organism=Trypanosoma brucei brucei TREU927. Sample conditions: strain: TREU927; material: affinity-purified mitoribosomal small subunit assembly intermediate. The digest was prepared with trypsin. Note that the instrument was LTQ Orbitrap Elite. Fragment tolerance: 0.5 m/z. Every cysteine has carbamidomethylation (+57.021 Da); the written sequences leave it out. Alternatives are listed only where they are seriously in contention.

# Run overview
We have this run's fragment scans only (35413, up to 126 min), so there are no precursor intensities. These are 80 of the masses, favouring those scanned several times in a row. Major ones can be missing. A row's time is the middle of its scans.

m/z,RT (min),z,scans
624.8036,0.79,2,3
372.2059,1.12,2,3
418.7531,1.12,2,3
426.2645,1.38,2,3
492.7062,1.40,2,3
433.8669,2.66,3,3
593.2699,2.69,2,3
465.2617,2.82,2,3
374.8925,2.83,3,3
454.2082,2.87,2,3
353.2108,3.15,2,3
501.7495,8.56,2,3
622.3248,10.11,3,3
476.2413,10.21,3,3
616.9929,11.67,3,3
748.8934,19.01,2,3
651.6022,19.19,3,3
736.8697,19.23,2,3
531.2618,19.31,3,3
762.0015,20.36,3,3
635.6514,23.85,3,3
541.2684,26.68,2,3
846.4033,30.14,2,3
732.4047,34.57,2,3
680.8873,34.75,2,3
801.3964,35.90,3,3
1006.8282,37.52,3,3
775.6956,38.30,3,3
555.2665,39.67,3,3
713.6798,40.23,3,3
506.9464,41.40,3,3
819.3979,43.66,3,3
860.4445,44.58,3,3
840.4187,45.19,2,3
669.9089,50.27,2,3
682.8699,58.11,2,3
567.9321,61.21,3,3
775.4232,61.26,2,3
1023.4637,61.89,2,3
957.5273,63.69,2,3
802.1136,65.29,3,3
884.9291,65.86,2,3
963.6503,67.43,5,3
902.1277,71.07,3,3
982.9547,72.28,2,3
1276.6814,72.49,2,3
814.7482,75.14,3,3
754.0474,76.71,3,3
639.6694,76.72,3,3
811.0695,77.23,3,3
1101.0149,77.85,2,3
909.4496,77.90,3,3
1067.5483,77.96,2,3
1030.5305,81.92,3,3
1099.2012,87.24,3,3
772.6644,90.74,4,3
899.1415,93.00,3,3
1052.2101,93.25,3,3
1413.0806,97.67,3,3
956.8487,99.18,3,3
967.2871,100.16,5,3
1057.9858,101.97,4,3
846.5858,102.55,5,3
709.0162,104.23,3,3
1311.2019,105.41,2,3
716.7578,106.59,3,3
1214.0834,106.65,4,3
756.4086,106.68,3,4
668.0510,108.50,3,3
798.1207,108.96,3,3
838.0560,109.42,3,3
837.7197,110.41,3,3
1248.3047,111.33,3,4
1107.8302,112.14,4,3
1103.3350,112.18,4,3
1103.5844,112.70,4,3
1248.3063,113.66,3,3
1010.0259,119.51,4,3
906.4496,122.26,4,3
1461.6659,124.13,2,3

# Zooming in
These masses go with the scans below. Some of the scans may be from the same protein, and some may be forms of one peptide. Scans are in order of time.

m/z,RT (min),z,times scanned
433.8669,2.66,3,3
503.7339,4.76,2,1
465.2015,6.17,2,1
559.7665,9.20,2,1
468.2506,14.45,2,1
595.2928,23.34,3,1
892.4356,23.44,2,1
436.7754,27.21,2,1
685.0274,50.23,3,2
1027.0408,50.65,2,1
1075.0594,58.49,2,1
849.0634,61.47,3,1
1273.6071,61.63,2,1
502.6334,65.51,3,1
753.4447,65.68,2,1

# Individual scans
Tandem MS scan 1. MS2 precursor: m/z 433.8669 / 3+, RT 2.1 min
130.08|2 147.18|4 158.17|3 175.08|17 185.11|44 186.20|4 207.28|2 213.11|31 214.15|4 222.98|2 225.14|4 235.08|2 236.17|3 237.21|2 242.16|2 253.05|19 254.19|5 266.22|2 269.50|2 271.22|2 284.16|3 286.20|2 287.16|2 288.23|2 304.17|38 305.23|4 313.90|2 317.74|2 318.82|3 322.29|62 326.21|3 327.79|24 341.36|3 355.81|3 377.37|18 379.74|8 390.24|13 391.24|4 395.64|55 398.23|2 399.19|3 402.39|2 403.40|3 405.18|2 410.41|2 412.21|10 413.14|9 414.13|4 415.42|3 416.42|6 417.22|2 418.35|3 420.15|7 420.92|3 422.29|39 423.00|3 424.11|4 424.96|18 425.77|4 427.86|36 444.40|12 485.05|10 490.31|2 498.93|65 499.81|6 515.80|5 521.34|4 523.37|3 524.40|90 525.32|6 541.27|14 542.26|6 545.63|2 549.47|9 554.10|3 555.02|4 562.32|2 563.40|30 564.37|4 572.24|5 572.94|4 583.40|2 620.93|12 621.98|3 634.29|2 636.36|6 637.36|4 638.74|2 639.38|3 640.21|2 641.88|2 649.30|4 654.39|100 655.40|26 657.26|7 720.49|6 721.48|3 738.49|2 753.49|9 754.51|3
Interpretation: DHCEDAQLRR
Probability correct: 99%
Alternative assignments: none in contention
From: Uncharacterized protein (Tb10.6k15.1200, Q38A53)
Ion assignments:
175.08,y1
253.05,b2
322.29,y5^2
395.64,y9^3
427.86,precursor-18^3
444.40,y3 or y7^2
485.05,b8^2
524.40,y8^2
563.40,b9^2
572.24,y4
657.26,b5

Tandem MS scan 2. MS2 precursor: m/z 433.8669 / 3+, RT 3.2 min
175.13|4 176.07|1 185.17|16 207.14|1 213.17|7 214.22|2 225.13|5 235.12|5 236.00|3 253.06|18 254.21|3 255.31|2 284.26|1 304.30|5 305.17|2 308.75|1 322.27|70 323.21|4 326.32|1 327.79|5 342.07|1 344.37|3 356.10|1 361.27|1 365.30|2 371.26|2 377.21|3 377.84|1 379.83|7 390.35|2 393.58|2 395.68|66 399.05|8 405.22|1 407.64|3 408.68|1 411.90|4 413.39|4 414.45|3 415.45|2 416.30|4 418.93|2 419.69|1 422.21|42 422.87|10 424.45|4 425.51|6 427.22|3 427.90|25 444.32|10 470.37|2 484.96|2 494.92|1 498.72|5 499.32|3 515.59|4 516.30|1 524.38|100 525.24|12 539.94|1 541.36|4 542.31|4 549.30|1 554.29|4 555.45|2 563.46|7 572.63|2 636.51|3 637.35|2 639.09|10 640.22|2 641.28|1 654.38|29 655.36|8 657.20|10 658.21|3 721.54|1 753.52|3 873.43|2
The same precursor as scan 1. The peaks in common include that scan's b2, b5, b9^2, y1, y5^2, y8^2 and y9^3.
Interpretation: DHCEDAQLRR
Probability correct: 99%
Alternative assignments: none in contention
From: Uncharacterized protein (Tb10.6k15.1200, Q38A53)
Ion assignments:
175.13,y1
225.13,a2
235.12,b2-18
253.06,b2
322.27,y5^2
379.83,y6^2
395.68,y9^3
427.90,precursor-18^3
444.32,y3
524.38,y8^2
542.31,b4
563.46,b9^2
639.09,b5-18
640.22,b5-18 13C
657.20,b5
658.21,b5 13C

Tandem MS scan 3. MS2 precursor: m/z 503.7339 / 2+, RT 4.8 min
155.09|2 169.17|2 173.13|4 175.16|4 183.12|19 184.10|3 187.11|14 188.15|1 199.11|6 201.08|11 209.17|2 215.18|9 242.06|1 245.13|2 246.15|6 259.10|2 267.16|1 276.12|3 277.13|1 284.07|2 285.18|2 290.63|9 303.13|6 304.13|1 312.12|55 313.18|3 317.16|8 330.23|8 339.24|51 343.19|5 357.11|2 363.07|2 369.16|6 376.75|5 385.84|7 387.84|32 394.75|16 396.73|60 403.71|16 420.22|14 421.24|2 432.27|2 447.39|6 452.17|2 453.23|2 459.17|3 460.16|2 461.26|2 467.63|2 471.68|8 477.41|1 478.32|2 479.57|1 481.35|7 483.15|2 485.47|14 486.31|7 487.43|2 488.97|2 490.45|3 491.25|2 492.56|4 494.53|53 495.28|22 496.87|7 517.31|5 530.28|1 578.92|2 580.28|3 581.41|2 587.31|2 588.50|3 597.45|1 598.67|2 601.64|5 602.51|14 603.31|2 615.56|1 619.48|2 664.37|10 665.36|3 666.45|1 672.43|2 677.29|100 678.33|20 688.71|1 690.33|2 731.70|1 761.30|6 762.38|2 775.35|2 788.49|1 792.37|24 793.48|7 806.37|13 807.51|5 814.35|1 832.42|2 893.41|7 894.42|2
Interpretation: LSEPCGSTR
Probability correct: 99%
Alternative assignments: none in contention
From: Uncharacterized protein (Tb10.6k15.1200, Q38A53)
Ion assignments:
173.13,a2
175.16,y1
183.12,b2-18
201.08,b2
259.10,y2-17
276.12,y2
290.63,y5^2
312.12,b3-18
330.23,b3
339.24,y6^2
363.07,y3
394.75,y7-18^2
403.71,y7^2
420.22,y4
421.24,y4 13C
494.53,precursor-18^2
580.28,y5
581.41,y5 13C
587.31,b5
677.29,y6
678.33,y6 13C
806.37,y7
807.51,y7 13C
893.41,y8
894.42,y8 13C

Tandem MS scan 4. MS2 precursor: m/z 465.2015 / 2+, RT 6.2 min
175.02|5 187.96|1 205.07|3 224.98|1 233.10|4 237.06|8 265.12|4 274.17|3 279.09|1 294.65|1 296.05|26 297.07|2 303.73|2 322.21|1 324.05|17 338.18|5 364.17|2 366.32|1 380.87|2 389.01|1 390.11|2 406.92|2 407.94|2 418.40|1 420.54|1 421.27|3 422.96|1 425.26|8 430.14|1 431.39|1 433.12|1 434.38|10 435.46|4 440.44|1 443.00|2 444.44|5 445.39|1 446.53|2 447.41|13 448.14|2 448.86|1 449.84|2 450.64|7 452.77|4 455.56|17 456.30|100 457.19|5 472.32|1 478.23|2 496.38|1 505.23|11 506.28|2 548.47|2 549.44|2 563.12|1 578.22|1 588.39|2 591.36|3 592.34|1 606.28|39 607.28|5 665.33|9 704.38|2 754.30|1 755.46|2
Interpretation: CYTACVR
Probability correct: 99%
Alternative assignments: none in contention
From: Uncharacterized protein (Tb10.6k15.1200, Q38A53)
Ion assignments:
175.02,y1
274.17,y2
296.05,a2
324.05,b2
425.26,b3
434.38,y3
456.30,precursor-18^2
505.23,y4
506.28,y4 13C
606.28,y5
607.28,y5 13C

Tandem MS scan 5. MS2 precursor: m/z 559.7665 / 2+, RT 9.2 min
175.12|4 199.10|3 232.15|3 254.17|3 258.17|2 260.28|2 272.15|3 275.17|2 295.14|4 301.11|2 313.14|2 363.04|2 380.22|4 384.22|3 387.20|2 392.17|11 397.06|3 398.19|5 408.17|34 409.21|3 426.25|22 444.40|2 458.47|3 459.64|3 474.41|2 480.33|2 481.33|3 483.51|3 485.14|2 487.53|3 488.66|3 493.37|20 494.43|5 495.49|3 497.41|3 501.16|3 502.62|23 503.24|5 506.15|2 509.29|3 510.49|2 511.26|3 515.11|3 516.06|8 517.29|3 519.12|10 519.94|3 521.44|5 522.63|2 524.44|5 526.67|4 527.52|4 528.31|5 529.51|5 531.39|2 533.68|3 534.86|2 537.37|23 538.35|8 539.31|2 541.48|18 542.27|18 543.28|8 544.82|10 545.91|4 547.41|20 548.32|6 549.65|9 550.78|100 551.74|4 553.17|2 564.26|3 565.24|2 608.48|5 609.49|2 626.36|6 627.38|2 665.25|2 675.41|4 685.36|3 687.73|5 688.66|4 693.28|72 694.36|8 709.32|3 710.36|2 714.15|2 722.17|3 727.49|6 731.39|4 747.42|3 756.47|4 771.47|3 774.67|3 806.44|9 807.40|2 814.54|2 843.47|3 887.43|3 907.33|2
Interpretation: GGPTIEATCGR
Probability correct: 99%
Alternative assignments: none in contention
From: Uncharacterized protein (Tb10.6k15.1200, Q38A53)
Ion assignments:
175.12,y1
232.15,y2
295.14,b4-18
313.14,b4
392.17,y3
408.17,b5-18
409.21,b5-18 13C
426.25,b5
493.37,y4
494.43,y4 13C
537.37,b6-18
538.35,b6-18 13C
550.78,precursor-18^2
564.26,y5
626.36,b7
627.38,b7 13C
693.28,y6
694.36,y6 13C
727.49,b8
806.44,y7
807.40,y7 13C
887.43,b9

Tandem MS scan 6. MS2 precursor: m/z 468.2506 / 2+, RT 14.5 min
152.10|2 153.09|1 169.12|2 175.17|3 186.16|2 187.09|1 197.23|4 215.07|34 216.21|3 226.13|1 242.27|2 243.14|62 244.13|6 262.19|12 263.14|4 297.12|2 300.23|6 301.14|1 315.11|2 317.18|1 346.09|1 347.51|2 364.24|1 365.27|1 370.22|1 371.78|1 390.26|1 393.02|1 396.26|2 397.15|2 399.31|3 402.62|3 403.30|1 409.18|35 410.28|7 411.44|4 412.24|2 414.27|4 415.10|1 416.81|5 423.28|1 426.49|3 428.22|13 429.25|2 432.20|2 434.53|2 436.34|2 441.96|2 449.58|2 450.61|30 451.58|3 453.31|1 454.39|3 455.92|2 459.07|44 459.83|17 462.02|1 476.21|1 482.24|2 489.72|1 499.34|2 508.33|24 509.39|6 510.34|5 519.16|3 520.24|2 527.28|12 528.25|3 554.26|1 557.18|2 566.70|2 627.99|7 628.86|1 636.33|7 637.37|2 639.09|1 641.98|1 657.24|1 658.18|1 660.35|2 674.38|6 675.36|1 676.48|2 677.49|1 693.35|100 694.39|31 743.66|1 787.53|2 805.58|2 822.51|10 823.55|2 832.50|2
Interpretation: LEGQVFSR
Probability correct: 99%
Alternative assignments: none in contention
From: Uncharacterized protein (Tb10.6k15.1200, Q38A53)
Ion assignments:
175.17,y1
215.07,a2
243.14,b2
262.19,y2
300.23,b3
409.18,y3
428.22,b4
429.25,b4 13C
459.07,precursor-18^2
508.33,y4
527.28,b5
528.25,b5 13C
636.33,y5
637.37,y5 13C
674.38,b6
693.35,y6
694.39,y6 13C
822.51,y7
823.55,y7 13C

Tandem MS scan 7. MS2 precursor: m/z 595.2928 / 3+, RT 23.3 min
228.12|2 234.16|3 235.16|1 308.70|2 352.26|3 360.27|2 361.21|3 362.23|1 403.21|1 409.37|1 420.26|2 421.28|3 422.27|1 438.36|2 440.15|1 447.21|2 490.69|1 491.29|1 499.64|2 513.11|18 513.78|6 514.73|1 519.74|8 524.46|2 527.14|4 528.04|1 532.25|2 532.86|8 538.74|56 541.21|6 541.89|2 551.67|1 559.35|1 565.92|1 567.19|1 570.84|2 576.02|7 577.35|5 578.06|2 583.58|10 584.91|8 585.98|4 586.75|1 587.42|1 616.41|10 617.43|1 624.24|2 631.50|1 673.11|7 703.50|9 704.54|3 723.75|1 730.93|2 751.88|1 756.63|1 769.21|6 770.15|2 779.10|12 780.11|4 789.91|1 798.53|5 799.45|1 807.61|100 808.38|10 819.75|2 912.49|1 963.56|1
Interpretation: GIGPDCHSSGLSPSALTK
Probability correct: 99%
Alternative assignments: none in contention
From: Uncharacterized protein (Tb10.6k15.1200, Q38A53)
Ion assignments:
228.12,b3
352.26,y7^2
361.21,y3
538.74,y16^3
584.91,b12^2
616.41,y6
617.43,y6 13C
673.11,y13^2
703.50,y7
704.54,y7 13C
769.21,b16^2
779.10,y15^2
807.61,y16^2

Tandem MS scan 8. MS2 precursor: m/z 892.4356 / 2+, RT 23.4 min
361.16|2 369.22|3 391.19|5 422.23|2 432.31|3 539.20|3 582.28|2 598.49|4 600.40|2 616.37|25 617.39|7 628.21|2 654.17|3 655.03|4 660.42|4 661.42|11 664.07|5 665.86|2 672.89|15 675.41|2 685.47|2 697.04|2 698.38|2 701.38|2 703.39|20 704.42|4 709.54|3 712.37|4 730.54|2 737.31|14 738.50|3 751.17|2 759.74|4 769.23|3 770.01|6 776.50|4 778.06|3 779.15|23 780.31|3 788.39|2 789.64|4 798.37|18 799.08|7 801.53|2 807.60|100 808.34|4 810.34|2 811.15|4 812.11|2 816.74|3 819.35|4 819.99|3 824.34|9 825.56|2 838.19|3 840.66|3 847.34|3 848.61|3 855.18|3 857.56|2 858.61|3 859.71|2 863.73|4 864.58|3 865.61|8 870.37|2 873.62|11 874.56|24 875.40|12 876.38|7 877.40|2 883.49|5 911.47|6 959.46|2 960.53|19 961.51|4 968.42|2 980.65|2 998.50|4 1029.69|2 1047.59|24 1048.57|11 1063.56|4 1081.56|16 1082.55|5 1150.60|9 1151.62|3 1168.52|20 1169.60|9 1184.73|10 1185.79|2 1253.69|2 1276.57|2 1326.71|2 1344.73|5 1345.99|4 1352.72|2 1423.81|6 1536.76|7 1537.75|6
The same neutral mass as scan 7, in a different charge state and at about the same time. The peaks in common include that scan's y3, y6, y7, y13^2, y15^2 and y16^2.
Interpretation: GIGPDCHSSGLSPSALTK
Probability correct: 99%
Alternative assignments: none in contention
From: Uncharacterized protein (Tb10.6k15.1200, Q38A53)
Ion assignments:
361.16,y3
422.23,b5-18
432.31,y4
582.28,b6-18
600.40,b6
616.37,y6
617.39,y6 13C
672.89,y13^2
703.39,y7
704.42,y7 13C
737.31,b7
738.50,b7 13C
779.15,y15^2
798.37,y16-18^2 or y8-18
807.60,y16^2
824.34,b8
873.62,y9
911.47,b9
960.53,y10
961.51,y10 13C
968.42,b10
1047.59,y11
1048.57,y11 13C
1063.56,b11-18
1081.56,b11
1082.55,b11 13C
1150.60,b12-18
1151.62,b12-18 13C
1168.52,b12
1169.60,b12 13C
1184.73,y12
1185.79,y12 13C
1326.71,y13-18
1344.73,y13
1536.76,b16
1537.75,b16 13C

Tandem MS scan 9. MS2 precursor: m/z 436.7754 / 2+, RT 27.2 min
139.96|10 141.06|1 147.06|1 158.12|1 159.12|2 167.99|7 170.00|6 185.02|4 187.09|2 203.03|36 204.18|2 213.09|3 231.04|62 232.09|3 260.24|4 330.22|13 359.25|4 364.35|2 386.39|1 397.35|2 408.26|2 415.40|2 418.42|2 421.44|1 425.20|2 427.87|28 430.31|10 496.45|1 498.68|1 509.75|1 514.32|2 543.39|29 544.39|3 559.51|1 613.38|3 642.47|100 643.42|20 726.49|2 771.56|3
Interpretation: TEVLAVLK
Probability correct: 99%
Alternative assignments: none in contention
From: Uncharacterized protein (Tb10.6k15.1200, Q38A53)
Ion assignments:
203.03,a2
213.09,b2-18
231.04,b2
260.24,y2
330.22,b3
359.25,y3
427.87,precursor-18^2
430.31,y4
514.32,b5
543.39,y5
544.39,y5 13C
613.38,b6
642.47,y6
643.42,y6 13C
726.49,b7
771.56,y7

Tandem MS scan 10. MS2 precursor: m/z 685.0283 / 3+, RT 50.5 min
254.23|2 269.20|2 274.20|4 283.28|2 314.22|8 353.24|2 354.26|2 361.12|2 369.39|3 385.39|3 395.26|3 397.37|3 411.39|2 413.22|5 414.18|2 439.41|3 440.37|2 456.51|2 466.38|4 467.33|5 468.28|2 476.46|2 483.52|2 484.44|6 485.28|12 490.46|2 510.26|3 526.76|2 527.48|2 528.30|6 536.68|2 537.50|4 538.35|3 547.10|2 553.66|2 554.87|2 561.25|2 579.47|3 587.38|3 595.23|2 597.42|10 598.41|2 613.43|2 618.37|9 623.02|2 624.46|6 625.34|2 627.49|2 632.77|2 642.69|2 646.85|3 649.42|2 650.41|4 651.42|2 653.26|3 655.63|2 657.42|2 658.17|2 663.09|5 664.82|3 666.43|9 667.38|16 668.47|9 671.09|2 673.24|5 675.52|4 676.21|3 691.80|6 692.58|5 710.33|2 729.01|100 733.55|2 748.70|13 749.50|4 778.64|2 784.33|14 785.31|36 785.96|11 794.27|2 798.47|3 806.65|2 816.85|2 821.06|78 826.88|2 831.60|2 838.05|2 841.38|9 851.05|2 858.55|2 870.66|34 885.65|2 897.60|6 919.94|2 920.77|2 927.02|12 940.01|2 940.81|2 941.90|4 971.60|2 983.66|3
Interpretation: SLLVAIPDDEAANVHGYLR
Probability correct: 99%
Alternative assignments: none in contention
From: Uncharacterized protein (Tb10.6k15.1200, Q38A53)
Ion assignments:
314.22,b3
413.22,b4
414.18,b4 13C
484.44,b5
597.42,b6
598.41,b6 13C
618.37,y17^3
666.43,a7
729.01,y13^2
785.31,y14^2
821.06,y15^2
841.38,y7-17
870.66,y16^2
927.02,y17^2

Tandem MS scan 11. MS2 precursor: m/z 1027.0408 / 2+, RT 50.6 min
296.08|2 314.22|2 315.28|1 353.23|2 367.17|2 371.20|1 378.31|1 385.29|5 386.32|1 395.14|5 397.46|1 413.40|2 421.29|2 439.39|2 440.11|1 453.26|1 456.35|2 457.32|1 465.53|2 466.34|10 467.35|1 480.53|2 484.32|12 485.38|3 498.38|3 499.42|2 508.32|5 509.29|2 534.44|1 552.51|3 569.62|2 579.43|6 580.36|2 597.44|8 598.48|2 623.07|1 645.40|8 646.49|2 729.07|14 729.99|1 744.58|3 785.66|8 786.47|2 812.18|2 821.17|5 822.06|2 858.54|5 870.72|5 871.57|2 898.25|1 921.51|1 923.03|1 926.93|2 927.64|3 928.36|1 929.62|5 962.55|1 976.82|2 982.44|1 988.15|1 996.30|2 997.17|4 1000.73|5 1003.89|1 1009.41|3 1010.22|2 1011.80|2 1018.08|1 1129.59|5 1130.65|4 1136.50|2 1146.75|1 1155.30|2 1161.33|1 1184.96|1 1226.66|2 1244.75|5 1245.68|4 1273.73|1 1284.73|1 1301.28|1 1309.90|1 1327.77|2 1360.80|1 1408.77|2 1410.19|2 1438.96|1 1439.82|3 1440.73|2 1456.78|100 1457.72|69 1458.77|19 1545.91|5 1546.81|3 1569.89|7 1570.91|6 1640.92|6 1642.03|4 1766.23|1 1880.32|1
Same neutral mass as scan 10, at another charge and at about the same time. The peaks in common include scan 10's b5, b6, y13^2, y14^2, y15^2 and y16^2.
Interpretation: SLLVAIPDDEAANVHGYLR
Probability correct: 99%
Alternative assignments: none in contention
From: Uncharacterized protein (Tb10.6k15.1200, Q38A53)
Ion assignments:
385.29,a4
466.34,b5-18
467.35,b5-18 13C
484.32,b5
485.38,b5 13C
508.32,y4
509.29,y4 13C
579.43,b6-18
580.36,b6-18 13C
597.44,b6
598.48,b6 13C
645.40,y5
646.49,y5 13C
729.07,y13^2
744.58,y6
785.66,y14^2
821.17,y15^2
858.54,y7
870.72,y16^2
929.62,y8
1000.73,y9
1129.59,y10
1130.65,y10 13C
1244.75,y11
1245.68,y11 13C
1408.77,b14
1439.82,y13-17
1440.73,y13-17 13C
1456.78,y13
1457.72,y13 13C
1545.91,b15
1546.81,b15 13C
1569.89,y14
1570.91,y14 13C
1640.92,y15
1642.03,y15 13C

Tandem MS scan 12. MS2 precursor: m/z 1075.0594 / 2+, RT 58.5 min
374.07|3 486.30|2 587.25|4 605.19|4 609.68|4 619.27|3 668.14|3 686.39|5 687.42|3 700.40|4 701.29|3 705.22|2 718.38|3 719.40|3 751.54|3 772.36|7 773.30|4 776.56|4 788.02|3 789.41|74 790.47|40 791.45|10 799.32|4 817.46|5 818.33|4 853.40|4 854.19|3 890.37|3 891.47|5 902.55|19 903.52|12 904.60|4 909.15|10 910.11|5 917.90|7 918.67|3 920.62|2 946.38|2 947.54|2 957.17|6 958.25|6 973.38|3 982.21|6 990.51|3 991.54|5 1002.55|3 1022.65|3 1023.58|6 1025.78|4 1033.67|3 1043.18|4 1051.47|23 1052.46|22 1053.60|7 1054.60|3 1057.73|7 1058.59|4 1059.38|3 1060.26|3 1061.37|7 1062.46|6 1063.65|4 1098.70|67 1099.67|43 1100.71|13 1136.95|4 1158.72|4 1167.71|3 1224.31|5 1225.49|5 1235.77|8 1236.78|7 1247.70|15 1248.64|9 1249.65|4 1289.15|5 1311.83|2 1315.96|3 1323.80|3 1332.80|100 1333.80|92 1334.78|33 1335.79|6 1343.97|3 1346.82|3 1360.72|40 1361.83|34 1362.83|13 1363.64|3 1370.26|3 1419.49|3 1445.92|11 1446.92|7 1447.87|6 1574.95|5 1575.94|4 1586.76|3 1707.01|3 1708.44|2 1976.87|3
Interpretation: VSEQMELPHPVIPQLFER
Probability correct: 99%
Alternative assignments: none in contention
From: Uncharacterized protein (Tb10.6k15.1200, Q38A53)
Ion assignments:
686.39,b6-18
772.36,y6-17
773.30,y6-17 13C
788.02,y13^2
789.41,y6
790.47,y6 13C
799.32,b7-18
817.46,b7
818.33,b7 13C
902.55,y7
903.52,y7 13C
1023.58,a9
1051.47,b9
1098.70,y9
1099.67,y9 13C
1235.77,y10
1236.78,y10 13C
1247.70,b11
1248.64,b11 13C
1332.80,y11
1333.80,y11 13C
1360.72,b12
1361.83,b12 13C
1445.92,y12
1446.92,y12 13C
1574.95,y13
1575.94,y13 13C

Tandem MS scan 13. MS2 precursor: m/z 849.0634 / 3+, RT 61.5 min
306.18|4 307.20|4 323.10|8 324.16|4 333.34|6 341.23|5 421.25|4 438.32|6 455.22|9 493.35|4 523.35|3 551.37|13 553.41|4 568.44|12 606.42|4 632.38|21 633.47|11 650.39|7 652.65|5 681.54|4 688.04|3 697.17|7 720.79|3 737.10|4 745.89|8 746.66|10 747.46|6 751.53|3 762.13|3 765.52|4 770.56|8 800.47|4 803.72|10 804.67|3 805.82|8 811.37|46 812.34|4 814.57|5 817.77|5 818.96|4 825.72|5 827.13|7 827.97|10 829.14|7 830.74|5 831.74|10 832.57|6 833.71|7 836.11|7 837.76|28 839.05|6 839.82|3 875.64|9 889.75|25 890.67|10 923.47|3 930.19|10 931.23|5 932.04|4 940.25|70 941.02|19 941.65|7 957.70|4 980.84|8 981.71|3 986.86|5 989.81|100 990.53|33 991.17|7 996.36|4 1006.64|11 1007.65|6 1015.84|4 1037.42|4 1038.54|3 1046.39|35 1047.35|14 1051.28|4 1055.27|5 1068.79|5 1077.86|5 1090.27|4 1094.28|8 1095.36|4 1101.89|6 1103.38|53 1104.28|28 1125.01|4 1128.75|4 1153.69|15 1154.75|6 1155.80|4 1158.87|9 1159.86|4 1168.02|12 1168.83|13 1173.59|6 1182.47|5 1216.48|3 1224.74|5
Interpretation: NPENIVTTADEHAFMQDWISAR
Probability correct: 99%
Alternative assignments: none in contention
From: Uncharacterized protein (Tb10.6k15.1200, Q38A53)
Ion assignments:
333.34,y3
341.23,b3
455.22,b4
551.37,b5-17
568.44,b5
632.38,y5
633.47,y5 13C
650.39,b6-17
681.54,y11^2
751.53,b7-17
803.72,y13^2
811.37,y21^3
839.05,y14^2
875.64,y7
889.75,y15^2
940.25,y16^2
989.81,y17^2
1006.64,y8
1007.65,y8 13C
1046.39,y18^2
1094.28,y19-18^2
1103.38,y19^2
1153.69,y9
1154.75,y9 13C
1158.87,y20-18^2
1168.02,y20^2
1224.74,y10

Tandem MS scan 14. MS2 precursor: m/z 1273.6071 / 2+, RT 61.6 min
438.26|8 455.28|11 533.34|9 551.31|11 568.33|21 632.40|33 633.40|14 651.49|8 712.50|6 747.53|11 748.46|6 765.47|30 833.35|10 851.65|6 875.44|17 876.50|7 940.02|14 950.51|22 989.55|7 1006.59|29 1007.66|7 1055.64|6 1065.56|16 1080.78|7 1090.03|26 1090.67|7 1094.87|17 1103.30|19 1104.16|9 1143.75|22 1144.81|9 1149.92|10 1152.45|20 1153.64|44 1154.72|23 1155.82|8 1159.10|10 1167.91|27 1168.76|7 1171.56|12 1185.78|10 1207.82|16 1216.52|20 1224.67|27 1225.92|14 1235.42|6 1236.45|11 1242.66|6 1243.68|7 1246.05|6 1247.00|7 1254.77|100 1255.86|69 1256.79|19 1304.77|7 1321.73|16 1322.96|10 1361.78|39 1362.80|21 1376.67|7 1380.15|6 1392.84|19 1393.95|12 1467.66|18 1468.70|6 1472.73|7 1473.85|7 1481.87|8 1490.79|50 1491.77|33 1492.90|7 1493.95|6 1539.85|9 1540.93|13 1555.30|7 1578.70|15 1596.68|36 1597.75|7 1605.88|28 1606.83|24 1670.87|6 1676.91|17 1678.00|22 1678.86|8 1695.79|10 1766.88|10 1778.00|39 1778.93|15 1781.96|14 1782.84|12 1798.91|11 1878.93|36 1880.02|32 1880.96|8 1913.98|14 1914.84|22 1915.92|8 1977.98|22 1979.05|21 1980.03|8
Interpretation: NPENIVTTADEHAFMQDWISAR with an M+1 precursor
Probability correct: 90%
Alternative assignments: none in contention
From: Uncharacterized protein (Tb10.6k15.1200, Q38A53)
Ion assignments:
438.26,b4-17
455.28,b4
551.31,b5-17
568.33,b5
632.40,y5
633.40,y5 13C
747.53,y6
748.46,y6 13C
851.65,b8-18
875.44,y7
876.50,y7 13C
940.02,y16^2
1006.59,y8
1007.66,y8 13C
1055.64,b10
1103.30,y19^2
1153.64,y9
1154.72,y9 13C
1167.91,y20^2
1224.67,y10
1304.77,b12-17
1321.73,b12
1361.78,y11
1362.80,y11 13C
1392.84,b13
1393.95,b13 13C
1472.73,y12-18
1473.85,y12-18 13C
1490.79,y12
1491.77,y12 13C
1539.85,b14
1605.88,y13
1606.83,y13 13C
1670.87,b15
1676.91,y14
1678.00,y14 13C
1778.00,y15
1778.93,y15 13C
1798.91,b16
1878.93,y16
1880.02,y16 13C
1913.98,b17
1977.98,y17
1979.05,y17 13C

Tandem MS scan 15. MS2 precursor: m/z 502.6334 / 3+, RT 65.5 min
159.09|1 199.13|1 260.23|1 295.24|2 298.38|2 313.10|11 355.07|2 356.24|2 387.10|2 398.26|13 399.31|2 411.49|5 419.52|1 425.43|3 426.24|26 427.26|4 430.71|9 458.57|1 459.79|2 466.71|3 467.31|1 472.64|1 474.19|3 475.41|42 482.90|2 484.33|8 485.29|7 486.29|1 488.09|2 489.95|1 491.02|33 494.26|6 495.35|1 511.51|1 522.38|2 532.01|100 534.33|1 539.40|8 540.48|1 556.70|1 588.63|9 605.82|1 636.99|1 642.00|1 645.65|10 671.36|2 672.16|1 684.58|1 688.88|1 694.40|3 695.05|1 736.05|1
Interpretation: ESNLIQLLVALHR
Probability correct: 99%
Alternative assignments: none in contention
From: Uncharacterized protein (Tb10.6k15.1200, Q38A53)
Ion assignments:
313.10,b3-18
411.49,y7^2
425.43,y3
426.24,b4-18
430.71,y11^3
475.41,y8^2
532.01,y9^2
539.40,b5-18
540.48,b5-18 13C
588.63,y10^2
645.65,y11^2

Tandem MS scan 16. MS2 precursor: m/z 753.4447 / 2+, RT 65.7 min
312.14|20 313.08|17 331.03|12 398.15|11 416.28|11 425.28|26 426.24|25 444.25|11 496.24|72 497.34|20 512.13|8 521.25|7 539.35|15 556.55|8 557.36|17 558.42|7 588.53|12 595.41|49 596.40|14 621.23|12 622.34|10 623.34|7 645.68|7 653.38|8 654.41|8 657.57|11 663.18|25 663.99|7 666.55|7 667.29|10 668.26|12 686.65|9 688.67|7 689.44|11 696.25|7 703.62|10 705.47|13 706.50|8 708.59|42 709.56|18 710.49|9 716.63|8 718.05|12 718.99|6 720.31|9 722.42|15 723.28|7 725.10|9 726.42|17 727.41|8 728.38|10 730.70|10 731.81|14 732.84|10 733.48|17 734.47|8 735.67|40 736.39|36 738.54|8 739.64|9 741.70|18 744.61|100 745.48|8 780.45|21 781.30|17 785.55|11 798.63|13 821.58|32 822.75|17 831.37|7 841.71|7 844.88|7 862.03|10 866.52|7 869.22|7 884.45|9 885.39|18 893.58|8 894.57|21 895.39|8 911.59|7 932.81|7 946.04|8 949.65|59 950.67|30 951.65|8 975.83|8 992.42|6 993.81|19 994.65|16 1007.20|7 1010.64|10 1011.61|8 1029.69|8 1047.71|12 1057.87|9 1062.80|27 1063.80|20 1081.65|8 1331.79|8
The same neutral mass as scan 15, at another charge and at about the same time. Recurring here: that scan's y3, y10^2 and y11^2.
Interpretation: ESNLIQLLVALHR
Probability correct: 99%
Alternative assignments: none in contention
From: Uncharacterized protein (Tb10.6k15.1200, Q38A53)
Ion assignments:
312.14,y2
331.03,b3
416.28,a4
425.28,y3
444.25,b4
496.24,y4
497.34,y4 13C
539.35,b5-18
557.36,b5
558.42,b5 13C
588.53,y10^2
595.41,y5
596.40,y5 13C
645.68,y11^2
667.29,b6-18
708.59,y6
709.56,y6 13C
744.61,precursor-18^2
780.45,b7-18
821.58,y7
822.75,y7 13C
893.58,b8-18
894.57,b8-17
895.39,b8-17 13C
911.59,b8
949.65,y8
950.67,y8 13C
1010.64,b9
1062.80,y9
1063.80,y9 13C
1081.65,b10
1331.79,b12

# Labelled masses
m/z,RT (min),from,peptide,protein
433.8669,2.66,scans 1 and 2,DHCEDAQLRR,Uncharacterized protein (Q38A53)
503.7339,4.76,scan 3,LSEPCGSTR,Uncharacterized protein (Q38A53)
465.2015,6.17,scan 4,CYTACVR,Uncharacterized protein (Q38A53)
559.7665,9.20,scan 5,GGPTIEATCGR,Uncharacterized protein (Q38A53)
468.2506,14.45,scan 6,LEGQVFSR,Uncharacterized protein (Q38A53)
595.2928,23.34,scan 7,GIGPDCHSSGLSPSALTK,Uncharacterized protein (Q38A53)
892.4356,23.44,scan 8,GIGPDCHSSGLSPSALTK,Uncharacterized protein (Q38A53)
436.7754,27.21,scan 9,TEVLAVLK,Uncharacterized protein (Q38A53)
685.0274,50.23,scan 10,SLLVAIPDDEAANVHGYLR,Uncharacterized protein (Q38A53)
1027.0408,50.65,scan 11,SLLVAIPDDEAANVHGYLR,Uncharacterized protein (Q38A53)
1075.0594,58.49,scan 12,VSEQMELPHPVIPQLFER,Uncharacterized protein (Q38A53)
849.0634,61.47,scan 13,NPENIVTTADEHAFMQDWISAR,Uncharacterized protein (Q38A53)
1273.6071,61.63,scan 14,NPENIVTTADEHAFMQDWISAR with an M+1 precursor,Uncharacterized protein (Q38A53)
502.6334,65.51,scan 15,ESNLIQLLVALHR,Uncharacterized protein (Q38A53)
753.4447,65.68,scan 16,ESNLIQLLVALHR,Uncharacterized protein (Q38A53)

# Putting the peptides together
- Scans 1, 2, 3, 4, 5, 6, 7, 8, 9, 10, 11, 12, 13, 14, 15 and 16: 11 peptides of Uncharacterized protein (Tb10.6k15.1200, Q38A53). These scans cover residues 28-38, 107-142, 153-160, 182-209, 331-343, 351-357, 450-471 and 481-498 of its 537 residues.